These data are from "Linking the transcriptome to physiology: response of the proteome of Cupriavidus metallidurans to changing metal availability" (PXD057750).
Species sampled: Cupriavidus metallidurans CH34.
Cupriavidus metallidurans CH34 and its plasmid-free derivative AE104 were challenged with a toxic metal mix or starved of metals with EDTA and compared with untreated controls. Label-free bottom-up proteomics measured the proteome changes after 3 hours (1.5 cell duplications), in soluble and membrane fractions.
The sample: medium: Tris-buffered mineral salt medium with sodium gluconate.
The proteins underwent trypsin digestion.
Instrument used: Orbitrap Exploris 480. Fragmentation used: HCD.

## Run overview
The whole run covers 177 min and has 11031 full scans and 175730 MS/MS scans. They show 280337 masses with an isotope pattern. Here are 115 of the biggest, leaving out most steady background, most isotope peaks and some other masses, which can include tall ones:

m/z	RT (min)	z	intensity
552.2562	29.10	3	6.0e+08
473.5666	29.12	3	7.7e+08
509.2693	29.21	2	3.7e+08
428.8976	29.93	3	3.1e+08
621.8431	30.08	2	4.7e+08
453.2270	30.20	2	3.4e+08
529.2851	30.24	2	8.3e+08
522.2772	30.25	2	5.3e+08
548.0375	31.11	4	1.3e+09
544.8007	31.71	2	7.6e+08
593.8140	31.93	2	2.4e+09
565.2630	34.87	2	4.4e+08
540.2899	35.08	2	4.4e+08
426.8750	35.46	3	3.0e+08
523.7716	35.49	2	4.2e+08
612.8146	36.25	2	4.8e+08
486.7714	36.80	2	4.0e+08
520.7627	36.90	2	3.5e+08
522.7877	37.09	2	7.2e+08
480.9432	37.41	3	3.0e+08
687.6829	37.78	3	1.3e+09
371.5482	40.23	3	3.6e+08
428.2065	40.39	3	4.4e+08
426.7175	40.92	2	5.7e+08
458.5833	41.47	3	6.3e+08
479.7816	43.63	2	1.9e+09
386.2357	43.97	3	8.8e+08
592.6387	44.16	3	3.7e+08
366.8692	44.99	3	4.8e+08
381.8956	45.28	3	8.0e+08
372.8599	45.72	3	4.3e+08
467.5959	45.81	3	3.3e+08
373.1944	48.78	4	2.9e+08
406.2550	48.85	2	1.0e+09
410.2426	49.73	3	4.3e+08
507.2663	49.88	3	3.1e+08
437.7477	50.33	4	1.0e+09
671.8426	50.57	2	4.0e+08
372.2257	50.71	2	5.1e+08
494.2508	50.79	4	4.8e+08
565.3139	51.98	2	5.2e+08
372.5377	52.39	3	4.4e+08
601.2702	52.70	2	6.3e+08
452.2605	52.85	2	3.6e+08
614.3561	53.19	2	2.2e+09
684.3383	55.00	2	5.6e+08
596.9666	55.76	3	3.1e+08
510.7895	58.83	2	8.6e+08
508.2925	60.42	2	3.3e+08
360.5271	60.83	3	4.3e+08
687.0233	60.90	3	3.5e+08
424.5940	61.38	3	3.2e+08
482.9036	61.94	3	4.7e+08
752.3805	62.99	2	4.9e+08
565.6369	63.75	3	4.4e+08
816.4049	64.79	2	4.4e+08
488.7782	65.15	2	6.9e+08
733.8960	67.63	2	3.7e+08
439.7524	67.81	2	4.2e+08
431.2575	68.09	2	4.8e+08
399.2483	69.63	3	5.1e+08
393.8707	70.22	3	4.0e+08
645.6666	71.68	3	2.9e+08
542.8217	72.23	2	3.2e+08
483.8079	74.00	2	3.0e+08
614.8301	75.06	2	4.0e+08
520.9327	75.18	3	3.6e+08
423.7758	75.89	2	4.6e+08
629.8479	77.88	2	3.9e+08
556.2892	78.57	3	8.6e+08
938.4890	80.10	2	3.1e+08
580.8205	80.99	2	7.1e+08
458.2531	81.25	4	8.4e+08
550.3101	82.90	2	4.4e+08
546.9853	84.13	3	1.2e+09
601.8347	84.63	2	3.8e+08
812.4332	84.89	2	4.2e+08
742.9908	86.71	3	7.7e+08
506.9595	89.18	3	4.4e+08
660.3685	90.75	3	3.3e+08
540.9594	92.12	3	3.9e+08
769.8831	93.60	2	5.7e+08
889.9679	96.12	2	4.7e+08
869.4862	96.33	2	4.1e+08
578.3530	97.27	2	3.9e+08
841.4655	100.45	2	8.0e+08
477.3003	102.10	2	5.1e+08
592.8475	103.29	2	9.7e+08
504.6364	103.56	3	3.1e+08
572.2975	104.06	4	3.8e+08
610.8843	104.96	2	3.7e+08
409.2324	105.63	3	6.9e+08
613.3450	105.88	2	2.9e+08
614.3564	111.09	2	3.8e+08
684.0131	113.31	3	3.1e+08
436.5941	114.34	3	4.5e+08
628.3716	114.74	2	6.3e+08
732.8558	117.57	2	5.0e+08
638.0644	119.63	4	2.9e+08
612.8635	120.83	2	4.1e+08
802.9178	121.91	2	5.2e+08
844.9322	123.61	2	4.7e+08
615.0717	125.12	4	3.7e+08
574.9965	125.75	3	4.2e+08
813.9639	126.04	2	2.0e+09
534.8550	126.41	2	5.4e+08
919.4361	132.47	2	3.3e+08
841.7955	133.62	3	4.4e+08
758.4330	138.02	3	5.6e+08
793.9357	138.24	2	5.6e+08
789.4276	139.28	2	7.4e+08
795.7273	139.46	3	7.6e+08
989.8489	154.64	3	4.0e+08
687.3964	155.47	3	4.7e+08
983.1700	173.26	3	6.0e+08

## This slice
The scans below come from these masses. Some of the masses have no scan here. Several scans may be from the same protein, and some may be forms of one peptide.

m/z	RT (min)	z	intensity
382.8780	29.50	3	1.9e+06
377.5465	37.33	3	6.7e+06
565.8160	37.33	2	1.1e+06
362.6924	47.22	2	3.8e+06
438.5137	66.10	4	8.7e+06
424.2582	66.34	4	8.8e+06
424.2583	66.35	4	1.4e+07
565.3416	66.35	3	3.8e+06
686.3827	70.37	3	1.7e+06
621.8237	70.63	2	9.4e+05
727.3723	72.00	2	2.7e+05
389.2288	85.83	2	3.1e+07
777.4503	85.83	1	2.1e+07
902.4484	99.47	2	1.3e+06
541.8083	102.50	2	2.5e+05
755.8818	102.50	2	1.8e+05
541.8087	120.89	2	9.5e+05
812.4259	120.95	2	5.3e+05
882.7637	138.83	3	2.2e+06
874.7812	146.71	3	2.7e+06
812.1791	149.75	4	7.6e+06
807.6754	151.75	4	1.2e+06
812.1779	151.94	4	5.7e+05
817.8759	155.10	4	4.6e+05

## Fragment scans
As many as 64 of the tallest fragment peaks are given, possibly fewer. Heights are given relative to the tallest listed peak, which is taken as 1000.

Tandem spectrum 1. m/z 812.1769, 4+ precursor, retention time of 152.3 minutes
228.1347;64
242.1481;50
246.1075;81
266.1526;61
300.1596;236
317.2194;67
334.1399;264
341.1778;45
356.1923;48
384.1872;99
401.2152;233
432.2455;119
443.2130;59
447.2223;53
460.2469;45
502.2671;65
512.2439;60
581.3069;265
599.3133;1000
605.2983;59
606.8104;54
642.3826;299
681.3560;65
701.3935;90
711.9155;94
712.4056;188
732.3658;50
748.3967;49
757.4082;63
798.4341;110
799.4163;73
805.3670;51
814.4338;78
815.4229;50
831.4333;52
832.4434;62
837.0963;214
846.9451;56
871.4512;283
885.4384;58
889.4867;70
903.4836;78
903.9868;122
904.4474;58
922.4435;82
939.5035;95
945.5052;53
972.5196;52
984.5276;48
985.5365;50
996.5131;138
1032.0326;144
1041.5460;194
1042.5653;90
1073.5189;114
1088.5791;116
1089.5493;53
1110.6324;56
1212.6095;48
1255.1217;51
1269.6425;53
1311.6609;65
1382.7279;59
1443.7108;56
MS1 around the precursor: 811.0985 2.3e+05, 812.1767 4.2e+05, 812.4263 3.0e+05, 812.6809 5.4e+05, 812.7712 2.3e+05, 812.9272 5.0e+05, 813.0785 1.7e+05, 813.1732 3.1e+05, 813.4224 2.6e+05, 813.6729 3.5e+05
Peptide candidates:
1) SGTLTYEAVGQLTALGLGQSSAVGIGGDPIN(+0.98)GLK, probable, 90%
Source protein: Succinate--CoA ligase [ADP-forming] subunit alpha (sucD, Q1LR70)
Labelled peaks: 228.1347 int AVG; 242.1481 int ALG; 246.1075 b3; 317.2194 y3; 341.1778 b4-H2O; 356.1923 int AVGQ; 432.2455 y4; 460.2469 b5; 605.2983 b6-H2O; 642.3826 y6; 748.3967 y16-H2O²⁺; 757.4082 y7; 805.3670 b8-H2O; 814.4338 y8; 871.4512 y9; 904.4474 b9-H2O; 922.4435 b9; 984.5276 y10; 985.5365 y10 iso1; 1041.5460 y11

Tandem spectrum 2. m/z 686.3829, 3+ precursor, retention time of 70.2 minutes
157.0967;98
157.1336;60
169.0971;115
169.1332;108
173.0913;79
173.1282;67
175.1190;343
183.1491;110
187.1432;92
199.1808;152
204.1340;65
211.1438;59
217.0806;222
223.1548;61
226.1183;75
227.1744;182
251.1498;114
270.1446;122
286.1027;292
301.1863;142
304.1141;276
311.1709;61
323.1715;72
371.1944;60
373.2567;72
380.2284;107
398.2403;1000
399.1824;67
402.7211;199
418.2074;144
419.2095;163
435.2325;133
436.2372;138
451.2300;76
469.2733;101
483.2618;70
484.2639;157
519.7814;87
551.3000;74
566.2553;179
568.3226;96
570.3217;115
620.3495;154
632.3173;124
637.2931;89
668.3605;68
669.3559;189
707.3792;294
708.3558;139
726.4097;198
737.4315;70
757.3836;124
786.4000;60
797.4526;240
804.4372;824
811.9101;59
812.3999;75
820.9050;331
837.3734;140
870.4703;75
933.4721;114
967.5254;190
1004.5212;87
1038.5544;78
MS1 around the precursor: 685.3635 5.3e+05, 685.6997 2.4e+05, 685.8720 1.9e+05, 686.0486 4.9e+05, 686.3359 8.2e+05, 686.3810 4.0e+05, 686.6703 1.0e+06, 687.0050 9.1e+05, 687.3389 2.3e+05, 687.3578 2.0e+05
Peptide candidates:
1) ENM(+15.99)KKPVVGFIAGVTAPPGK with an M+1 precursor, probable, 85%
Source protein: Succinate--CoA ligase [ADP-forming] subunit alpha (sucD, Q1LR70)
Labelled peaks: 204.1340 y2; 301.1863 y3; 380.2284 y4-H2O; 398.2403 y4; 469.2733 y5; 570.3217 y6; 726.4097 y8; 797.4526 y9

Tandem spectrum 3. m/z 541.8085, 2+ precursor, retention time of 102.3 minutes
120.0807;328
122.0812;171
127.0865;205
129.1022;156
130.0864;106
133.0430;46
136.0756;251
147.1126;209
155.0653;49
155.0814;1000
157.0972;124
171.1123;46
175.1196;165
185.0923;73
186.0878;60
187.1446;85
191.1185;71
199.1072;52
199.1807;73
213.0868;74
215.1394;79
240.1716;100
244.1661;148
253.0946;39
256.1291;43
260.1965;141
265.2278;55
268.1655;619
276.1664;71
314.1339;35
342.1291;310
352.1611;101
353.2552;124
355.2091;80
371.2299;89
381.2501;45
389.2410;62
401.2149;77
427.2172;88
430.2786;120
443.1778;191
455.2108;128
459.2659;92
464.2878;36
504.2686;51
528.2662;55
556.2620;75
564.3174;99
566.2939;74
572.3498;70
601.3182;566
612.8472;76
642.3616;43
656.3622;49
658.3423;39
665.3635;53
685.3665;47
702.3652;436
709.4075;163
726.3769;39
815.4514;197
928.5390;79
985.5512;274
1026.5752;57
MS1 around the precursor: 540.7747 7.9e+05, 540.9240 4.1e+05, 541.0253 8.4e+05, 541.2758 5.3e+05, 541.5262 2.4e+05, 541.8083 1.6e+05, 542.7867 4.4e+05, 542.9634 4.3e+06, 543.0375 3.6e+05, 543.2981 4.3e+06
Peptide candidates:
1) PGLITPDEIK, confident, 99%
Source protein: Succinate--CoA ligase [ADP-forming] subunit alpha (sucD, Q1LR70)
Labelled peaks: 127.0865 a2; 129.1022 y1-H2O; 130.0864 y1-NH3; 147.1126 y1; 155.0814 b2; 171.1123 int GL; 185.0923 int PD-CO; 187.1446 int IT-CO; 199.1072 int TP; 213.0868 int PD; 215.1394 int IT; 240.1716 a3; 260.1965 y2; 268.1655 b3; 314.1339 int TPD; 342.1291 int PDE; 353.2552 a4; 371.2299 y3-H2O; 381.2501 b4; 389.2410 y3; 427.2172 int ITPD; 443.1778 int TPDE; 455.2108 int PDEI; 464.2878 b5-H2O; 504.2686 y4; 601.3182 y5; 702.3652 y6; 815.4514 y7; 928.5390 y8; 985.5512 y9

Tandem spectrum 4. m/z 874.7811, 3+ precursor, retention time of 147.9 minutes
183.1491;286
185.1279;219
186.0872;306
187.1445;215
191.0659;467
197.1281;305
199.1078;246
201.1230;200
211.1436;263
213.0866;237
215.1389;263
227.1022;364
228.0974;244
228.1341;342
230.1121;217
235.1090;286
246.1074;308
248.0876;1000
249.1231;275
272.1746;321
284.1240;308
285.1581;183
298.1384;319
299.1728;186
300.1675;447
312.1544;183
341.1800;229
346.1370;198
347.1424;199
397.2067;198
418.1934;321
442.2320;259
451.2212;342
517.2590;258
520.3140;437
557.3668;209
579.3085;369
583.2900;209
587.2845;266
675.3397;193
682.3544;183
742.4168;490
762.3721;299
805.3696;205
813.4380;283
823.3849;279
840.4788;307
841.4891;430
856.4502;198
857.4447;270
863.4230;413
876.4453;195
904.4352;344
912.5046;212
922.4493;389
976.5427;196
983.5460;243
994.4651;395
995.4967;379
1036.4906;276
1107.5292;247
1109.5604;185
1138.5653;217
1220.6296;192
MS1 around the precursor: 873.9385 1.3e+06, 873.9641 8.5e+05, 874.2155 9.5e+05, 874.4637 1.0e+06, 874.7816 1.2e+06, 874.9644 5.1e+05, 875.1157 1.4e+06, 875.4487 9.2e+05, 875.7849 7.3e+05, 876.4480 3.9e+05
Against scan 1, this peptide measures about 623.36 Da lighter. Recurring here: that scan's b3 and b9. Shifted by that mass: scan 1's y9 to 248.0876 (y3 here), y11 to 418.1934 (y5 here).
Peptide candidates:
1) SGTLTYEAVGQLTALGLGQSSAVGIGGD, probable, 90%
Source protein: Succinate--CoA ligase [ADP-forming] subunit alpha (sucD, Q1LR70)
Labelled peaks: 191.0659 y2; 228.0974 b3-H2O; 228.1341 int AVG; 246.1074 b3; 248.0876 y3; 285.1581 int VGQ; 299.1728 int GQL; 341.1800 b4-H2O; 418.1934 y5; 442.2320 b5-H2O; 517.2590 y6; 675.3397 y8; 762.3721 y9; 805.3696 b8-H2O; 823.3849 b8; 904.4352 b9-H2O; 922.4493 b9; 1107.5292 b11; 1220.6296 b12

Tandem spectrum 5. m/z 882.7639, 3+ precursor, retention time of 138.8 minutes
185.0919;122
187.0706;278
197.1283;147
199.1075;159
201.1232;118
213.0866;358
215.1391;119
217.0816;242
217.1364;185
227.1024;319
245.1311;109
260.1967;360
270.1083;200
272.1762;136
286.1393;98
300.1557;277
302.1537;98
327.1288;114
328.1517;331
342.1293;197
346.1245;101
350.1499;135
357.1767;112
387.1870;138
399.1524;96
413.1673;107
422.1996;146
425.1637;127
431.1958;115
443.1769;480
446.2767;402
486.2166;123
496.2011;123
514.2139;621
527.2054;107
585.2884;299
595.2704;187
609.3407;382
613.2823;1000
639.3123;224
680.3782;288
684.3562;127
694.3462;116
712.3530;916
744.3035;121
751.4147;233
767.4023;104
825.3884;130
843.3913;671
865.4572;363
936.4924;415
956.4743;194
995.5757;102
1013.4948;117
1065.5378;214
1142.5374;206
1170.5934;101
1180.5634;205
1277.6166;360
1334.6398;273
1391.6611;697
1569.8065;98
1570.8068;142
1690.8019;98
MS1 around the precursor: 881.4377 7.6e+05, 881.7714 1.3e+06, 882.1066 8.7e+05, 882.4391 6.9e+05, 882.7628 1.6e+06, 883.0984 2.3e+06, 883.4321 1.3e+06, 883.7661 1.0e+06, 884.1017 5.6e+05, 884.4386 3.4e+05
Peptide candidates:
1) PETDAVVMIGEIGGPDEANAAYWIK, confident, 99%
Source protein: Succinate--CoA ligase [ADP-forming] subunit alpha (sucD, Q1LR70)
Labelled peaks: 185.0919 int PD-CO; 187.0706 int DA; 199.1075 a2; 213.0866 int PD; 217.0816 int TD; 217.1364 int MI-CO; 227.1024 b2; 245.1311 int MI; 260.1967 y2; 270.1083 int GPD; 286.1393 int DAV; 300.1557 a3; 302.1537 int MIG; 327.1288 int GGPD; 328.1517 b3; 342.1293 int PDE; 346.1245 int ETD; 350.1499 int YW; 357.1767 int GEIG; 387.1870 int TDAV; 399.1524 int GPDE; 413.1673 int PDEA; 425.1637 b4-H2O; 431.1958 int MIGE; 443.1769 b4; 446.2767 y3; 486.2166 a5; 496.2011 b5-H2O; 514.2139 b5; 585.2884 a6; 595.2704 b6-H2O; 609.3407 y4; 613.2823 b6; 639.3123 y11²⁺; 680.3782 y5; 684.3562 a7; 694.3462 b7-H2O; 712.3530 b7; 751.4147 y6; 825.3884 b8-H2O; 843.3913 b8; 865.4572 y7; 936.4924 y8; 956.4743 b9; 1013.4948 b10; 1065.5378 y9; 1142.5374 b11; 1180.5634 y10; 1277.6166 y11; 1334.6398 y12; 1391.6611 y13; 1690.8019 y16

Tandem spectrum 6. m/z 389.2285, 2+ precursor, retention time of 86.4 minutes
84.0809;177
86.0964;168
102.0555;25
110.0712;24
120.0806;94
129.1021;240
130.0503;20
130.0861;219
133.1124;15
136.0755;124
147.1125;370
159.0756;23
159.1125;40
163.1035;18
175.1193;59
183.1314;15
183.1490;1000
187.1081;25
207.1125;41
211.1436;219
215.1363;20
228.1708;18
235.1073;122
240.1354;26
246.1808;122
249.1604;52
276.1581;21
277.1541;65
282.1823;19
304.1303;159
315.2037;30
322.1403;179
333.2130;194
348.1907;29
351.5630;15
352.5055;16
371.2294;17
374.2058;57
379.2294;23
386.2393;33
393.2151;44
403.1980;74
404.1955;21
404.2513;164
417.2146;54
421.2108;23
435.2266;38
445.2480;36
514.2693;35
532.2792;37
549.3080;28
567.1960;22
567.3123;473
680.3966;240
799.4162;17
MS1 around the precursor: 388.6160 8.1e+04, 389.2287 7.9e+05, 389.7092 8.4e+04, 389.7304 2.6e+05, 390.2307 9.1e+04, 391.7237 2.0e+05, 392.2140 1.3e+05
Peptide candidates:
1) PIYASVK, confident, 99%
Source protein: Succinate--CoA ligase [ADP-forming] subunit alpha (sucD, Q1LR70)
Labelled peaks: 84.0809 Imm-K-NH3; 86.0964 Imm-L/I; 129.1021 y1-H2O; 130.0861 y1-NH3; 136.0755 Imm-Y; 147.1125 y1; 159.0756 int AS; 159.1125 int SV-CO; 183.1490 a2; 187.1081 int SV; 207.1125 int YA-CO; 211.1436 b2; 228.1708 y2-H2O; 235.1073 int YA; 246.1808 y2; 249.1604 int IY-CO; 277.1541 int IY; 304.1303 int YAS-H2O; 315.2037 y3-H2O; 322.1403 int YAS; 333.2130 y3; 348.1907 int IYA; 374.2058 b3; 386.2393 y4-H2O; 404.2513 y4; 421.2108 int YASV; 435.2266 int IYAS; 445.2480 b4; 514.2693 b5-H2O; 532.2792 b5; 549.3080 y5-H2O; 567.3123 y5; 680.3966 y6

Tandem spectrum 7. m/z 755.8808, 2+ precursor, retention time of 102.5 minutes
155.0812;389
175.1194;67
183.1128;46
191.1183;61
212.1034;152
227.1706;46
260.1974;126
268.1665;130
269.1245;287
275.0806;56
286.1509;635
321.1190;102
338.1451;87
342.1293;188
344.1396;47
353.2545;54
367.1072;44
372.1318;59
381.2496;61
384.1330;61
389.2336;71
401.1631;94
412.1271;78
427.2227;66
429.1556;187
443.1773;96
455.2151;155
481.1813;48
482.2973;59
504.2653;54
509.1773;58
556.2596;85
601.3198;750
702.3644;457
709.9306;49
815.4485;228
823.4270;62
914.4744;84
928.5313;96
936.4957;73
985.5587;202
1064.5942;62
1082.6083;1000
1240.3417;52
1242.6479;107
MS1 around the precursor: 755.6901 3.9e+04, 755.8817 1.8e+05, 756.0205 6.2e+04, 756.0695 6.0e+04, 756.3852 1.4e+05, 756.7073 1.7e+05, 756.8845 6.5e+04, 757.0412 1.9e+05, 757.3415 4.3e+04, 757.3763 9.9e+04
Relative to scan 3, the neutral mass is about 428.14 Da heavier. The two peak together, so the shorter may have broken off the longer in the ion source. Recurring here: that scan's y2, y3, y4, y5, y6, y7, y8 and y9.
Peptide candidates:
1) GPNC(+57.02)PGLITPDEIK, confident, 99%
Source protein: Succinate--CoA ligase [ADP-forming] subunit alpha (sucD, Q1LR70)
Labelled peaks: 155.0812 b2; 212.1034 int PN; 260.1974 y2; 268.1665 int PGL; 269.1245 b3; 275.0806 int NC(+57.02); 342.1293 int PDE; 372.1318 int PNC(+57.02); 381.2496 int PGLI; 389.2336 y3; 401.1631 a4; 412.1271 b4-NH3; 429.1556 b4; 443.1773 int TPDE; 455.2151 int PDEI; 482.2973 int PGLIT; 504.2653 y4; 509.1773 b5-NH3; 601.3198 y5; 702.3644 y6; 815.4485 y7; 928.5313 y8; 985.5587 y9; 1064.5942 y10-H2O; 1082.6083 y10; 1242.6479 y11

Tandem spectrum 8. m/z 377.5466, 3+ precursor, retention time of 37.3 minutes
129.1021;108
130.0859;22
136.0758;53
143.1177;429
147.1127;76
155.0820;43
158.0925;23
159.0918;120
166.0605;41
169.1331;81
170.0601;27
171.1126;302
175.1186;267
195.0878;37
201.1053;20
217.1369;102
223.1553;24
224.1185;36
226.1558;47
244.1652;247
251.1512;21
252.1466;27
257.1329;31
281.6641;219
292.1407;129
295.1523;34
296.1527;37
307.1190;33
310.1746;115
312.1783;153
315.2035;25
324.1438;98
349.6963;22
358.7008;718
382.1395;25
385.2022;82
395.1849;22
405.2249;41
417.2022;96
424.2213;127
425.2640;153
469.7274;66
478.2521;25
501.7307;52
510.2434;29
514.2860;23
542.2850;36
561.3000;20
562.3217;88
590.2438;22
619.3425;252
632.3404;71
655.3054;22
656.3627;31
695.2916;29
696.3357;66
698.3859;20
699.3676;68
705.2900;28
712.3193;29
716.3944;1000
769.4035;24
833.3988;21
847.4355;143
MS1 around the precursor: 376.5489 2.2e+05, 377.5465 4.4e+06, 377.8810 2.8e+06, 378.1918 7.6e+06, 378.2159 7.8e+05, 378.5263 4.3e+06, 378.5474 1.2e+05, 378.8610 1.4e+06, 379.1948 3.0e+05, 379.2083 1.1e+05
Peptide candidates:
1) IGIMPGHIHR, confident, 99%
Source protein: Succinate--CoA ligase [ADP-forming] subunit alpha (sucD, Q1LR70)
Labelled peaks: 143.1177 a2; 155.0820 int PG; 158.0925 y1-NH3; 171.1126 b2; 175.1186 y1; 195.0878 int GH; 223.1553 int HI-CO; 251.1512 int HI; 281.6641 y4²⁺; 292.1407 int PGH; 295.1523 y2-NH3; 310.1746 y5²⁺; 312.1783 y2; 358.7008 y6²⁺; 405.2249 int PGHI; 424.2213 y7²⁺; 425.2640 y3; 542.2850 int PGHIH; 562.3217 y4; 619.3425 y5; 699.3676 y6-NH3; 716.3944 y6; 847.4355 y7
Looks chimeric with: IWHAM(+15.99)YAPK (3+), giving 147.1127 y1; 244.1652 y2; 315.2035 y3; 655.3054 b5; 696.3357 y6; 833.3988 y7

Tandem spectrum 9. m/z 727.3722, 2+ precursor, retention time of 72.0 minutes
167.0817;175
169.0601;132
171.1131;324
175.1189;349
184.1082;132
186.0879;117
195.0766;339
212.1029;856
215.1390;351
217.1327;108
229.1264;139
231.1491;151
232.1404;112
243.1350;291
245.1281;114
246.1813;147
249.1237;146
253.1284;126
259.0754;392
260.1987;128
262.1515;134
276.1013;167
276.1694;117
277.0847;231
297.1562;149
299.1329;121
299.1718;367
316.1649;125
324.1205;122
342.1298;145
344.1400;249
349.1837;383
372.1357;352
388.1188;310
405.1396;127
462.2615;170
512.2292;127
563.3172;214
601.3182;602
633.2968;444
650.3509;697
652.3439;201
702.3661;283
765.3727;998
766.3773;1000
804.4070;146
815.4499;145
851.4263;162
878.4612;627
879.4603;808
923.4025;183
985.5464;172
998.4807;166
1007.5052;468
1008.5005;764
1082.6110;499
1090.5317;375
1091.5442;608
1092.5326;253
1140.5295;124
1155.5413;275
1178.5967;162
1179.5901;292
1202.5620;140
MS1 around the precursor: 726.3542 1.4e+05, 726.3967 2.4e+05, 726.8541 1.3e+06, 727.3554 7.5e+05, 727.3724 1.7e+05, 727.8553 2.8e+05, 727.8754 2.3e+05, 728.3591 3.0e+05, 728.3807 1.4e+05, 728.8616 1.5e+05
Relative to scan 7, the neutral mass is about 57.02 Da lighter. The peaks in common include that scan's y2, y5, y6, y7, y9 and y10. Moved by the same mass: that scan's b3 to 212.1029 (b2 here), b4 to 372.1357 (b3 here).
Peptide candidates:
1) PNC(+57.02)PGLITPDEIK, confident, 99%
Source protein: Succinate--CoA ligase [ADP-forming] subunit alpha (sucD, Q1LR70)
Labelled peaks: 184.1082 a2; 195.0766 b2-NH3; 212.1029 b2; 260.1987 y2; 344.1400 a3; 372.1357 b3; 601.3182 y5; 702.3661 y6; 815.4499 y7; 985.5464 y9; 1082.6110 y10

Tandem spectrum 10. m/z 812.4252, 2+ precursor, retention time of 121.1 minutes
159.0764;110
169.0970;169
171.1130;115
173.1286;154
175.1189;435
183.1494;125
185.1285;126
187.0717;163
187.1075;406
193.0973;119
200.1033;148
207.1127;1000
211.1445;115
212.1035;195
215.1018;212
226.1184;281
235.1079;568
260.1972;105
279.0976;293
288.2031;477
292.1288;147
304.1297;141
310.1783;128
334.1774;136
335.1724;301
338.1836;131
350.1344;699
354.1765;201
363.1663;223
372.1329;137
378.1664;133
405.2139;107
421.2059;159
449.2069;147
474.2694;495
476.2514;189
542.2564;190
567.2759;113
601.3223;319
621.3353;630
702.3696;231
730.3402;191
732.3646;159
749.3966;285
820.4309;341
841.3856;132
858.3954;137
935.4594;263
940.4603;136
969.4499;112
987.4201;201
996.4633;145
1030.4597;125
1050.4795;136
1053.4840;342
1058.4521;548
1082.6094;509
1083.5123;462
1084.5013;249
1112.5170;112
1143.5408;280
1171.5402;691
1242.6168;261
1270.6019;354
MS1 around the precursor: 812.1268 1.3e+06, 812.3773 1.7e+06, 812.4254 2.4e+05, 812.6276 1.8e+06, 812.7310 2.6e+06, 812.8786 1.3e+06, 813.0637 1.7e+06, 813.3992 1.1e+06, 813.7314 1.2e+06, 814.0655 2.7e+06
Compared with scan 7, this peptide measures about 113.09 Da heavier. The peaks in common include scan 7's y2, y5, y6 and y10.
Peptide candidates:
1) LGPNC(+57.02)PGLITPDEIK, likely, 80%
Source protein: Succinate--CoA ligase [ADP-forming] subunit alpha (sucD, Q1LR70), if the peptide is right
Labelled peaks: 171.1130 b2; 260.1972 y2; 601.3223 y5; 702.3696 y6; 1082.6094 y10

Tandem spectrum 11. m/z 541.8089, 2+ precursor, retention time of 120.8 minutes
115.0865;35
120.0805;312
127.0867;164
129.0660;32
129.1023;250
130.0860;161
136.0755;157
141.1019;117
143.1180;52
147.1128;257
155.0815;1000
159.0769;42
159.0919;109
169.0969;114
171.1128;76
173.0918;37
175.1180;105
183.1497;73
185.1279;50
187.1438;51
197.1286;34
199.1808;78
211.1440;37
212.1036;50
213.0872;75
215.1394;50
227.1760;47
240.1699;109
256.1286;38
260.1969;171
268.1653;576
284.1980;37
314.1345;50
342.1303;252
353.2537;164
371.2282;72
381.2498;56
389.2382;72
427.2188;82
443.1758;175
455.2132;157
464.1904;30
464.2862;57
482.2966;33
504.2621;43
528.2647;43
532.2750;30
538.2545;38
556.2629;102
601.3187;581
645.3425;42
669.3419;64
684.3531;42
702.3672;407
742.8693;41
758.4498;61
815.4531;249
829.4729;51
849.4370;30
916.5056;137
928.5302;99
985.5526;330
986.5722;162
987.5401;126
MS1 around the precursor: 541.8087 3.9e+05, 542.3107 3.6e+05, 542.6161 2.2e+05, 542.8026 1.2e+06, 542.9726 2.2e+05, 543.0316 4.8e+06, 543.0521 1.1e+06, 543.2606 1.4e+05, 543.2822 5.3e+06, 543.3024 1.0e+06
The same precursor as scan 3, but 18 min later. Shared peaks include scan 3's y2, y3, y4, y5, y6, y7, y8 and y9.
Peptide candidates:
1) PGLITPDEIK, confident, 99%
Source protein: Succinate--CoA ligase [ADP-forming] subunit alpha (sucD, Q1LR70)
Labelled peaks: 127.0867 a2; 129.1023 y1-H2O; 130.0860 y1-NH3; 143.1180 int GL-CO; 147.1128 y1; 155.0815 b2; 171.1128 int GL; 187.1438 int IT-CO; 197.1286 int IT-H2O; 199.1808 int LI-CO; 213.0872 int PD; 215.1394 int IT; 227.1760 int LI; 240.1699 a3; 260.1969 y2; 268.1653 b3; 284.1980 int GLI; 314.1345 int TPD; 342.1303 int PDE; 353.2537 a4; 371.2282 y3-H2O; 381.2498 b4; 389.2382 y3; 427.2188 int ITPD; 443.1758 int TPDE; 455.2132 int PDEI; 464.2862 b5-H2O; 482.2966 b5; 504.2621 y4; 601.3187 y5; 684.3531 y6-H2O; 702.3672 y6; 815.4531 y7; 928.5302 y8; 985.5526 y9

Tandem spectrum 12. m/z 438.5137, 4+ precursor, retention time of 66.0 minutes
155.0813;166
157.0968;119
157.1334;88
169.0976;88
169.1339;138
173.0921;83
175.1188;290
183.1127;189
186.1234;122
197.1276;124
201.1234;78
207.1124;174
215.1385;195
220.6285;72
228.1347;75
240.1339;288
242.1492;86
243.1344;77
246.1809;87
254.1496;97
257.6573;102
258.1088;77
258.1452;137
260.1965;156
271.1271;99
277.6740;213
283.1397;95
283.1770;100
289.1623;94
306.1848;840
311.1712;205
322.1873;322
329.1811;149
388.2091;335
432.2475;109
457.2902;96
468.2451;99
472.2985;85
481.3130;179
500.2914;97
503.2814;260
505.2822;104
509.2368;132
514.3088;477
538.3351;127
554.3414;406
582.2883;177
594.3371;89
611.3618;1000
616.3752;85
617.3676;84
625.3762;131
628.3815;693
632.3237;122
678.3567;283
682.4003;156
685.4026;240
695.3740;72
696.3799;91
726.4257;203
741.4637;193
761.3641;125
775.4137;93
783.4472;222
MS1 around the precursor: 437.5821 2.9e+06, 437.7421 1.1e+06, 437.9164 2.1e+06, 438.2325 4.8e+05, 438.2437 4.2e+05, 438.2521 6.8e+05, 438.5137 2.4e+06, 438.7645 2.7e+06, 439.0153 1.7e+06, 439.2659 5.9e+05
Peptide candidates:
1) KPVVGFIAGVTAPPGK(+57.02)R, likely, 65%
2) K(+57.02)PVVGFIAGVTAPPGKR, unlikely, 5%
Source protein: Succinate--CoA ligase [ADP-forming] subunit alpha (sucD, Q1LR70), if the peptide is right
Labelled peaks (first sequence): 175.1188 y1; 228.1347 y6³⁺; 240.1339 int GVT-H2O; 242.1492 int IAG; 257.6573 y4²⁺; 258.1452 int GVT; 306.1848 y5²⁺; 329.1811 int AGVT; 481.3130 b5; 514.3088 y4; 594.3371 y5-NH3; 611.3618 y5; 628.3815 b6; 682.4003 y6; 741.4637 b7; 783.4472 y7

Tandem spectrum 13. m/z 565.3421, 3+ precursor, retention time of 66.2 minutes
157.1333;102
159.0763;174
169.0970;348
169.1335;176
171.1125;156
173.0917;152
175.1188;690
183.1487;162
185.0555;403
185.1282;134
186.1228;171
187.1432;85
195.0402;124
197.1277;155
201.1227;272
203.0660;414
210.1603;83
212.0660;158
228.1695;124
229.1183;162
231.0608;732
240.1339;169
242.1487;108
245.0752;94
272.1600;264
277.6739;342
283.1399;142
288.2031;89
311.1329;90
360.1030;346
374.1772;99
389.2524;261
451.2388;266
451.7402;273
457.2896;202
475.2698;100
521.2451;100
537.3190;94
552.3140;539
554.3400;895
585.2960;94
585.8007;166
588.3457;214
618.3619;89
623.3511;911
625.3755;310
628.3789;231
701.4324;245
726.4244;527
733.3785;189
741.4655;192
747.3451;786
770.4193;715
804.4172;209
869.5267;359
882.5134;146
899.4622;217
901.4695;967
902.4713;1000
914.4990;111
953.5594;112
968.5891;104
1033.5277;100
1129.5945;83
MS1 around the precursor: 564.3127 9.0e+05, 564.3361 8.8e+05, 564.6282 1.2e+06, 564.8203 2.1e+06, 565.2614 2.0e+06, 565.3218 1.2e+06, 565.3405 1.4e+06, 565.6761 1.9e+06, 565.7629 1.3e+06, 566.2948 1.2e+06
Peptide candidates:
1) KPVVGFIAGVTAPPGKR, confident, 98%
Source protein: Succinate--CoA ligase [ADP-forming] subunit alpha (sucD, Q1LR70)
Labelled peaks: 175.1188 y1; 242.1487 int IAG; 272.1600 int VTA; 277.6739 y5²⁺; 457.2896 y4; 537.3190 y5-NH3; 554.3400 y5; 625.3755 y6; 628.3789 b6; 726.4244 y7; 741.4655 b7; 869.5267 b9; 882.5134 y9; 953.5594 y10; 968.5891 b10
Looks chimeric with: DDEFAYTIR (2+), giving 231.0608 b2; 288.2031 y2; 360.1030 b3; 389.2524 y3; 552.3140 y4; 623.3511 y5; 770.4193 y6; 899.4622 y7

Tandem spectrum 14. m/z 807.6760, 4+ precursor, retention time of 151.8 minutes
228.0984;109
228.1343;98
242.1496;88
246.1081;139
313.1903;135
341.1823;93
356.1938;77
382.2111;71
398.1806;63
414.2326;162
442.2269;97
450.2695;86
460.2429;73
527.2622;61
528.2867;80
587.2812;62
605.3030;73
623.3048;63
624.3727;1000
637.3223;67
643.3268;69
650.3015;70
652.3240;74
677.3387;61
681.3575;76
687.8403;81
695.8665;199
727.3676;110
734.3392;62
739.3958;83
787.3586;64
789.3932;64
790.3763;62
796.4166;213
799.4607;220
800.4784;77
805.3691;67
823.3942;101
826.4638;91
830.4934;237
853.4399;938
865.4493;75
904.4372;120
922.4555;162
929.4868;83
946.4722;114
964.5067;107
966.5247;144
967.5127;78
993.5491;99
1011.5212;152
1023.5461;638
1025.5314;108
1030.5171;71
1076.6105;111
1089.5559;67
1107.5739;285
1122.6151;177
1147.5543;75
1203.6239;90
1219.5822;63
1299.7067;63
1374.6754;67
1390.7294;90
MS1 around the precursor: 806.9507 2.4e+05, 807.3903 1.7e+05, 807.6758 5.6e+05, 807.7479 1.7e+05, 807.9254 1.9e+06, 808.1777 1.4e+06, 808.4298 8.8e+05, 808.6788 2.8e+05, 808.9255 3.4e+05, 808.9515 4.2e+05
Peptide candidates:
1) SGTLTYEAVGQLTALGLGQSSAVGIGGDPIN(-17.03)GLK, possible, 40%
Source protein: Succinate--CoA ligase [ADP-forming] subunit alpha (sucD, Q1LR70), if the peptide is right
Labelled peaks: 228.0984 b3-H2O; 228.1343 int AVG; 242.1496 int QL; 246.1081 b3; 341.1823 b4-H2O; 356.1938 int AVGQ; 414.2326 y4; 442.2269 b5-H2O; 460.2429 b5; 605.3030 b6-H2O; 623.3048 b6; 624.3727 y6; 734.3392 b7-H2O; 739.3958 y7; 796.4166 y8; 805.3691 b8-H2O; 823.3942 b8; 853.4399 y9; 904.4372 b9-H2O; 922.4555 b9; 966.5247 y10; 1023.5461 y11; 1122.6151 y12; 1374.6754 b14-H2O

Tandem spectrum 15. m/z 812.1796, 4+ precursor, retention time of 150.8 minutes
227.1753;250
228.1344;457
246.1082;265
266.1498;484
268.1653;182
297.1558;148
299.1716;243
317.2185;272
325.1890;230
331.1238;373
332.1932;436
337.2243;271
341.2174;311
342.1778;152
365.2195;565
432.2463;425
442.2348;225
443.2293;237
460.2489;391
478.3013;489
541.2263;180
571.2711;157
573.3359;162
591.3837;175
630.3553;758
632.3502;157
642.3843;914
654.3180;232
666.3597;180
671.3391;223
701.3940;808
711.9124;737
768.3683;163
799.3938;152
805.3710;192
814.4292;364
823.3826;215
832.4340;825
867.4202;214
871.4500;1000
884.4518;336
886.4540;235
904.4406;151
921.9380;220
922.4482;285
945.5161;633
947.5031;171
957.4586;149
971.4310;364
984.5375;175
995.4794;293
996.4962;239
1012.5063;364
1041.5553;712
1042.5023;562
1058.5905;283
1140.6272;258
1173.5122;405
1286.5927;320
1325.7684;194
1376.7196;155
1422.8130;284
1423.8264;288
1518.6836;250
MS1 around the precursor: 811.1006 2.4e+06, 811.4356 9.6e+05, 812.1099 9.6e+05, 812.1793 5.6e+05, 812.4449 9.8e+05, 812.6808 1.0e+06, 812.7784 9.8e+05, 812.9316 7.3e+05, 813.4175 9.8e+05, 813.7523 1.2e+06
The same precursor as scan 1, but 2 min earlier. Shared peaks include that scan's b9, y3, y4, y6, y8, y9, y10 and y11.
Peptide candidates:
1) SGTLTYEAVGQLTALGLGQSSAVGIGGDPIN(+0.98)GLK, probable, 90%
Source protein: Succinate--CoA ligase [ADP-forming] subunit alpha (sucD, Q1LR70)
Labelled peaks: 228.1344 int AVG; 246.1082 b3; 299.1716 int GQL; 317.2185 y3; 341.2174 int LGLG; 432.2463 y4; 442.2348 b5-H2O; 642.3843 y6; 805.3710 b8-H2O; 814.4292 y8; 823.3826 b8; 871.4500 y9; 904.4406 b9-H2O; 922.4482 b9; 984.5375 y10; 1041.5553 y11; 1140.6272 y12

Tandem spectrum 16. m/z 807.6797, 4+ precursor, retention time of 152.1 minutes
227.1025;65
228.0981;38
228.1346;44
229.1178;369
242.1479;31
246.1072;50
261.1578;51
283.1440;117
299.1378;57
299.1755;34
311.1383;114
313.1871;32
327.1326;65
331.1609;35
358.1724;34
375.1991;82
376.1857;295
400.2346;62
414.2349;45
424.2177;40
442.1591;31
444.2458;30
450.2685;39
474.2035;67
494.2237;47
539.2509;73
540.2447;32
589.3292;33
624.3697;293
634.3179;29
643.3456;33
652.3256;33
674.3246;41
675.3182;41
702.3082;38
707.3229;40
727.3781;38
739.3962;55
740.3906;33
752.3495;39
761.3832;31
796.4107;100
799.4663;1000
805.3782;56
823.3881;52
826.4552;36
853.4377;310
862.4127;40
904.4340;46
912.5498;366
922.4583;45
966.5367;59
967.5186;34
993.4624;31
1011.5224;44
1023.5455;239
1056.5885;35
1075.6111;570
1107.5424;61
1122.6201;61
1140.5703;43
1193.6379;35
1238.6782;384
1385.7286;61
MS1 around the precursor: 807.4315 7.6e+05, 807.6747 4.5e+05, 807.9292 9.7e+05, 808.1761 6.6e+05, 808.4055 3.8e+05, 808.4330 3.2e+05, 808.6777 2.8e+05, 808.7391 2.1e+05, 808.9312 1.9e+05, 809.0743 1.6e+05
Peptide candidates:
1) SGTLTYEAVGQLTALGLGQSSAVGIGGDPIN(-17.03)GLK, unlikely, 35%
Source protein: Succinate--CoA ligase [ADP-forming] subunit alpha (sucD, Q1LR70), if the peptide is right
Labelled peaks: 228.0981 b3-H2O; 228.1346 int AVG; 242.1479 int ALG; 246.1072 b3; 327.1326 int GGDP; 414.2349 y4; 624.3697 y6; 739.3962 y7; 752.3495 b7; 796.4107 y8; 805.3782 b8-H2O; 823.3881 b8; 853.4377 y9; 904.4340 b9-H2O; 922.4583 b9; 966.5367 y10; 1023.5455 y11; 1107.5424 b11; 1122.6201 y12; 1193.6379 y13; 1238.6782 y27²⁺

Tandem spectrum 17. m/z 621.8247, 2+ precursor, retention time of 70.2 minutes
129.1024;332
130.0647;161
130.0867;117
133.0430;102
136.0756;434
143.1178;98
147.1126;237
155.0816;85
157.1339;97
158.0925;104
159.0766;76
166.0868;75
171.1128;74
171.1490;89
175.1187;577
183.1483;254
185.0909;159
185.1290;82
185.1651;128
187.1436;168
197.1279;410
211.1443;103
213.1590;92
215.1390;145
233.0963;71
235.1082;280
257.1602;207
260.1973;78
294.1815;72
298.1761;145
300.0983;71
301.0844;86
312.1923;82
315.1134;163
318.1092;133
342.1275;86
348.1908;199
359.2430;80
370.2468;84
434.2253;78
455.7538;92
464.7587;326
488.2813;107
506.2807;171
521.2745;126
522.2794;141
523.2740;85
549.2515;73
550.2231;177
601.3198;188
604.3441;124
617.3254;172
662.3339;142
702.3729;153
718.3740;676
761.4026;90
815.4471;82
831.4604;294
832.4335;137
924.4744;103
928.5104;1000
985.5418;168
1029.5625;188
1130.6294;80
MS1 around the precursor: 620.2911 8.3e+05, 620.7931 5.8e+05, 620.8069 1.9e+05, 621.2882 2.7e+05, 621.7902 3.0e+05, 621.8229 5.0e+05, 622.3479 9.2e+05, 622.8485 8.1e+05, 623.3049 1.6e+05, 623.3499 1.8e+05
Against scan 11, the neutral mass is about 160.03 Da heavier. The peaks in common include scan 11's y1, y2, y5, y6, y7 and y9. Moved by the same mass: that scan's b2 to 315.1134 (b3 here).
Peptide candidates:
1) C(+57.02)PGLITPDEIK, probable, 90%
Source protein: Succinate--CoA ligase [ADP-forming] subunit alpha (sucD, Q1LR70)
Labelled peaks: 129.1024 y1-H2O; 130.0867 y1-NH3; 133.0430 a1; 147.1126 y1; 260.1973 y2; 315.1134 b3; 523.2740 b5-H2O; 601.3198 y5; 702.3729 y6; 815.4471 y7; 985.5418 y9

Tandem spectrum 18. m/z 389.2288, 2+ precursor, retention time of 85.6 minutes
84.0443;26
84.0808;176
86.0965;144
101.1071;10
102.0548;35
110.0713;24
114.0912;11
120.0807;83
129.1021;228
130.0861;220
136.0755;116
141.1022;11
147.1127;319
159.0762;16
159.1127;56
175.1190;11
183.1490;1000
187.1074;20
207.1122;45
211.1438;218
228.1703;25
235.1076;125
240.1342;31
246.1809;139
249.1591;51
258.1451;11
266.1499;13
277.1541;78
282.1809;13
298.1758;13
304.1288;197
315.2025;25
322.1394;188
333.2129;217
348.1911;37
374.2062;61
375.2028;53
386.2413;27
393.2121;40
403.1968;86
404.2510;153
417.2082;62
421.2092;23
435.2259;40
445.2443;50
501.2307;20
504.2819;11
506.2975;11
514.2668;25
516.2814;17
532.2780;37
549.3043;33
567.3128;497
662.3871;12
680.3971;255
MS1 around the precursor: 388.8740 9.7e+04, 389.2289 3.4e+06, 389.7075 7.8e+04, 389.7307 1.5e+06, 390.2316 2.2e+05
The same precursor as scan 6. Shared peaks include scan 6's b4, b5, y1, y2, y3, y4, y5 and y6.
Peptide candidates:
1) PIYASVK, confident, 99%
Source protein: Succinate--CoA ligase [ADP-forming] subunit alpha (sucD, Q1LR70)
Labelled peaks: 84.0808 Imm-K-NH3; 86.0965 Imm-L/I; 101.1071 Imm-K; 129.1021 y1-H2O; 130.0861 y1-NH3; 136.0755 Imm-Y; 147.1127 y1; 159.0762 int AS; 159.1127 int SV-CO; 183.1490 a2; 187.1074 int SV; 207.1122 int YA-CO; 211.1438 b2; 228.1703 y2-H2O; 235.1076 int YA; 240.1342 int ASV-H2O; 246.1809 y2; 249.1591 int IY-CO; 258.1451 int ASV; 277.1541 int IY; 304.1288 int YAS-H2O; 315.2025 y3-H2O; 322.1394 int YAS; 333.2129 y3; 348.1911 int IYA; 374.2062 b3; 386.2413 y4-H2O; 404.2510 y4; 421.2092 int YASV; 435.2259 int IYAS; 445.2443 b4; 504.2819 a5; 514.2668 b5-H2O; 532.2780 b5; 549.3043 y5-H2O; 567.3128 y5; 662.3871 y6-H2O; 680.3971 y6

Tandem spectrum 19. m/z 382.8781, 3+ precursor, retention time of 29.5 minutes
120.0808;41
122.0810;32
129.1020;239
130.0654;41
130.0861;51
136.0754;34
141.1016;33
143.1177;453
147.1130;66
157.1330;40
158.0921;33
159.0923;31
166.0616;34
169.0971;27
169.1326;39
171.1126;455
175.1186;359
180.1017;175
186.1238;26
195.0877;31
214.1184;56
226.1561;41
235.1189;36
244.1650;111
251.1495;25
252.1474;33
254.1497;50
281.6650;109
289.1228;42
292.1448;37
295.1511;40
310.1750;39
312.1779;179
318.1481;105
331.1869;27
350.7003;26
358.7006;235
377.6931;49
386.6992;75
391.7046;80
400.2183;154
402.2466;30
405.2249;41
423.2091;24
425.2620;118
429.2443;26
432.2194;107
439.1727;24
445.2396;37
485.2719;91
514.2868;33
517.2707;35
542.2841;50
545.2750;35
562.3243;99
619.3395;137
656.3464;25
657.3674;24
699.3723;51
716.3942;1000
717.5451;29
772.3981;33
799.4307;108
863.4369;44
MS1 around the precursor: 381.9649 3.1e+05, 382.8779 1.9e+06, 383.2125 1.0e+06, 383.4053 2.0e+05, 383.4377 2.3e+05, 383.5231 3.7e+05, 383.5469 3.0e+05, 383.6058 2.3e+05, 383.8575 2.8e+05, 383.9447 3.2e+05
Against scan 8, this peptide measures about 15.99 Da heavier. Recurring here: scan 8's y2, y3, y4, y4²⁺, y5, y5²⁺, y6 and y6²⁺. Shifted by that mass, divided by the ion's charge: that scan's y7 to 863.4369, y7²⁺ to 432.2194.
Peptide candidates:
1) IGIM(+15.99)PGHIHR, confident, 99%
Source protein: Succinate--CoA ligase [ADP-forming] subunit alpha (sucD, Q1LR70)
Labelled peaks: 143.1177 a2; 158.0921 y1-NH3; 171.1126 b2; 175.1186 y1; 195.0877 int GH; 251.1495 int HI; 281.6650 y4²⁺; 295.1511 y2-NH3; 310.1750 y5²⁺; 312.1779 y2; 318.1481 int GIM(+15.99); 358.7006 y6²⁺; 400.2183 y7-CH4SO²⁺; 405.2249 int PGHI; 425.2620 y3; 432.2194 y7²⁺; 439.1727 int M(+15.99)PGH; 485.2719 y9-CH4SO²⁺; 517.2707 y9²⁺; 542.2841 int PGHIH; 562.3243 y4; 619.3395 y5; 699.3723 y6-NH3; 716.3942 y6; 799.4307 y7-CH4SO; 863.4369 y7

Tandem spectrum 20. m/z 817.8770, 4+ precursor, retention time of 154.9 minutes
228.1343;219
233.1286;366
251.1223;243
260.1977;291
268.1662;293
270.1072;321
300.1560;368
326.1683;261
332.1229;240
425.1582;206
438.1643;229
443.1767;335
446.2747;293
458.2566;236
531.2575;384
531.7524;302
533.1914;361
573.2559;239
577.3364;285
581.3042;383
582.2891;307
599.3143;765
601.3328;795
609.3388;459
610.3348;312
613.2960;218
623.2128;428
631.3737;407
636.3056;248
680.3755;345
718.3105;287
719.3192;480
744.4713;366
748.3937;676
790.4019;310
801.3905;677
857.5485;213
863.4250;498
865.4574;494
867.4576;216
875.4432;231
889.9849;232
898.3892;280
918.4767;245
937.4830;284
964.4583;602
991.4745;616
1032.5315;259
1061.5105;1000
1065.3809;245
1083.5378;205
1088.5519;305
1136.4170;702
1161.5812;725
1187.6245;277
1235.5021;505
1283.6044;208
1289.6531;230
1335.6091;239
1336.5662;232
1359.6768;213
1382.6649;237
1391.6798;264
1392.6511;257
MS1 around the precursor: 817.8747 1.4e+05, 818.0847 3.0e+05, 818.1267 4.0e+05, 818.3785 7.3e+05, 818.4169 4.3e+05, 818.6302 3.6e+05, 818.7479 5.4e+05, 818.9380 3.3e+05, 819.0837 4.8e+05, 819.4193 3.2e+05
Relative to scan 5, the neutral mass is about 622.21 Da heavier. The peaks in common include scan 5's y2, y3, y4, y5 and y7. Moved by the same mass: scan 5's b4 to 1065.3809 (b9 here), b5 to 1136.4170 (b10 here), b6 to 1235.5021 (b11 here).
Peptide candidates:
1) MFNDDPETDAVVMIGEIGGPDEANAAYWIK, probable, 90%
Source protein: Succinate--CoA ligase [ADP-forming] subunit alpha (sucD, Q1LR70)
Labelled peaks: 251.1223 a2; 260.1977 y2; 446.2747 y3; 609.3388 y4; 623.2128 b5; 680.3755 y5; 865.4574 y7; 1065.3809 b9; 1136.4170 b10; 1235.5021 b11
Looks chimeric with: NLLGFYEAGDLVGIQDFPEVTR (3+), giving 228.1343 b2; 601.3328 y5; 748.3937 y6; 863.4250 y7; 1161.5812 y10

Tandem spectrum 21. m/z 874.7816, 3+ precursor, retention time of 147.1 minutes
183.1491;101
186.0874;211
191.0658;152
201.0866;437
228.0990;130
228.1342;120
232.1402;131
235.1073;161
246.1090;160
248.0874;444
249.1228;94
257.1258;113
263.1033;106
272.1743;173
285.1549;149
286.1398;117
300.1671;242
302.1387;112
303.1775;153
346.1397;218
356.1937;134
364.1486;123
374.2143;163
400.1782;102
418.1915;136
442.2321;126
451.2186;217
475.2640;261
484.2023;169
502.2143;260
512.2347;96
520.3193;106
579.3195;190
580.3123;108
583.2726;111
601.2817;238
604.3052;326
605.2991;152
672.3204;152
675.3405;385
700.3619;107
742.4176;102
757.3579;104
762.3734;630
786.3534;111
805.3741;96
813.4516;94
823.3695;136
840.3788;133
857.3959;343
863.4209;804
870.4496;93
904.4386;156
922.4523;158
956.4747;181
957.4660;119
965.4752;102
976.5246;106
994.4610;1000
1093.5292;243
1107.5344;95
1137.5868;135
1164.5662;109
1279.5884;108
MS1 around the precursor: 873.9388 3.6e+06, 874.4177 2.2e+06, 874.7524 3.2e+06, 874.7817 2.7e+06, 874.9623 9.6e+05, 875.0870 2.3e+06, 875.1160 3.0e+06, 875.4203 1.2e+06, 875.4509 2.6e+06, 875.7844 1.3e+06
The same precursor as scan 4. Recurring here: scan 4's b8, b9, b11, y2, y3, y5, y8 and y9.
Peptide candidates:
1) SGTLTYEAVGQLTALGLGQSSAVGIGGD, probable, 90%
Source protein: Succinate--CoA ligase [ADP-forming] subunit alpha (sucD, Q1LR70)
Labelled peaks: 191.0658 y2; 228.0990 b3-H2O; 228.1342 int AVG; 246.1090 b3; 248.0874 y3; 285.1549 int VGQ; 346.1397 int YEA-H2O; 356.1937 int AVGQ; 364.1486 int YEA; 400.1782 y5-H2O; 418.1915 y5; 442.2321 b5-H2O; 605.2991 b6-H2O; 675.3405 y8; 762.3734 y9; 805.3741 b8-H2O; 823.3695 b8; 904.4386 b9-H2O; 922.4523 b9; 1107.5344 b11

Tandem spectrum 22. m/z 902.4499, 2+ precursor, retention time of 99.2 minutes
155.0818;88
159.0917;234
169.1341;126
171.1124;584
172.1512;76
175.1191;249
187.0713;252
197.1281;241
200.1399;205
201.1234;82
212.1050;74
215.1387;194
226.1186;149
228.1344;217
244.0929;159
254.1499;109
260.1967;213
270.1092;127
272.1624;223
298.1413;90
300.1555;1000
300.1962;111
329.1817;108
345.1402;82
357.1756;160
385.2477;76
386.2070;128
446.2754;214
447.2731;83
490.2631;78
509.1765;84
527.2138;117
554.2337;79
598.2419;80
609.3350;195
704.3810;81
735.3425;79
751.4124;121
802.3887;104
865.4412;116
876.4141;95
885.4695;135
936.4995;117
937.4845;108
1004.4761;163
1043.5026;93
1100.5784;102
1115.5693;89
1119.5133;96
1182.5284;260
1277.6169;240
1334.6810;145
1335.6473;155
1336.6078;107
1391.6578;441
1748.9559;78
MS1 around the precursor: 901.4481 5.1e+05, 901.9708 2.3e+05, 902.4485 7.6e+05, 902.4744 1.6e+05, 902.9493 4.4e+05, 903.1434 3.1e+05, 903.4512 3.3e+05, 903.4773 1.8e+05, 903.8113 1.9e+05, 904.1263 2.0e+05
Relative to scan 5, this peptide measures about 842.38 Da lighter. Shared peaks include that scan's y2, y3, y4, y6, y8, y11 and y13. Shifted by that mass: that scan's b10 to 171.1124 (b2 here), b11 to 300.1555 (b3 here).
Peptide candidates:
1) IGEIGGPDEANAAYWIK, confident, 99%
Source protein: Succinate--CoA ligase [ADP-forming] subunit alpha (sucD, Q1LR70)
Labelled peaks: 155.0818 int GP; 159.0917 Imm-W; 171.1124 b2; 187.0713 int GE; 228.1344 int IGG; 260.1967 y2; 270.1092 int GPD; 272.1624 a3; 300.1555 b3; 357.1756 int GEIG; 446.2754 y3; 598.2419 int PDEANA; 609.3350 y4; 751.4124 y6; 936.4995 y8; 1277.6169 y11; 1391.6578 y13

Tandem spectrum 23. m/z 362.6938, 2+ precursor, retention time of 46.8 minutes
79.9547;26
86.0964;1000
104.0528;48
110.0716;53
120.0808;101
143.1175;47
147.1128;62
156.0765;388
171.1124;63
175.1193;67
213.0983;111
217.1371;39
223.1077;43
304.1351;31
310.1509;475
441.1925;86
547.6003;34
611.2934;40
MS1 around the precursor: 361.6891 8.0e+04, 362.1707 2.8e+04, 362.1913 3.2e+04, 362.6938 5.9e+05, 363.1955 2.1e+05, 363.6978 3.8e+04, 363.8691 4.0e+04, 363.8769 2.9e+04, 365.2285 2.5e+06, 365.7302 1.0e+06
Relative to scan 8, the neutral mass is about 406.24 Da lighter. Recurring here: that scan's b2. Moved by the same mass: scan 8's y4 to 156.0765 (y1 here), y5 to 213.0983 (y2 here), y6 to 310.1509 (y3 here), y7 to 441.1925 (y4 here).
Peptide candidates:
1) IGIMPGH, confident, 99%
Source protein: Succinate--CoA ligase [ADP-forming] subunit alpha (sucD, Q1LR70)
Labelled peaks: 86.0964 Imm-L/I; 104.0528 Imm-M; 110.0716 Imm-H; 143.1175 a2; 156.0765 y1; 171.1124 b2; 213.0983 y2; 310.1509 y3; 441.1925 y4; 611.2934 y6

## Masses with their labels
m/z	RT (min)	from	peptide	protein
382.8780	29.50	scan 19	IGIM(+15.99)PGHIHR	sucD
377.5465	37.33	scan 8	IGIMPGHIHR	sucD
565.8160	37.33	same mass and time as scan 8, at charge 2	IGIMPGHIHR	sucD
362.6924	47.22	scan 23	IGIMPGH	sucD
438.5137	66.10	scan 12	KPVVGFIAGVTAPPGK(+57.02)R (uncertain)	sucD, if the peptide is right
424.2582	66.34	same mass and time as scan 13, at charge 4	KPVVGFIAGVTAPPGKR	sucD
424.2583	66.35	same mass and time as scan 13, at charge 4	KPVVGFIAGVTAPPGKR	sucD
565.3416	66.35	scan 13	KPVVGFIAGVTAPPGKR	sucD
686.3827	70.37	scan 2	ENM(+15.99)KKPVVGFIAGVTAPPGK with an M+1 precursor	sucD
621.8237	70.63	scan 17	C(+57.02)PGLITPDEIK	sucD
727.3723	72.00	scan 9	PNC(+57.02)PGLITPDEIK	sucD
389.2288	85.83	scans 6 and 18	PIYASVK	sucD
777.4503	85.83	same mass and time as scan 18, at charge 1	PIYASVK	sucD
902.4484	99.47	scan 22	IGEIGGPDEANAAYWIK	sucD
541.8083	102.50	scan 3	PGLITPDEIK	sucD
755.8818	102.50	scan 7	GPNC(+57.02)PGLITPDEIK	sucD
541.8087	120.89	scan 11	PGLITPDEIK	sucD
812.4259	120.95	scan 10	LGPNC(+57.02)PGLITPDEIK (uncertain)	sucD, if the peptide is right
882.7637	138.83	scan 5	PETDAVVMIGEIGGPDEANAAYWIK	sucD
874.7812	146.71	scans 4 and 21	SGTLTYEAVGQLTALGLGQSSAVGIGGD	sucD
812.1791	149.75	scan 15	SGTLTYEAVGQLTALGLGQSSAVGIGGDPIN(+0.98)GLK	sucD
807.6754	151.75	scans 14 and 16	SGTLTYEAVGQLTALGLGQSSAVGIGGDPIN(-17.03)GLK (only a guess)	sucD, if the peptide is right
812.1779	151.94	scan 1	SGTLTYEAVGQLTALGLGQSSAVGIGGDPIN(+0.98)GLK	sucD
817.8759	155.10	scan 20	MFNDDPETDAVVMIGEIGGPDEANAAYWIK	sucD

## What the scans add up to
- Scans 1, 2, 3, 4, 5, 6, 7, 8, 9, 11, 13, 15, 17, 18, 19, 20, 21, 22 and 23: 14 peptides of Succinate--CoA ligase [ADP-forming] subunit alpha (sucD, Q1LR70). These scans cover residues 55-61, 126-149, 159-192 and 199-249 of its 293 residues. Scans 10, 12, 14 and 16 may belong here too.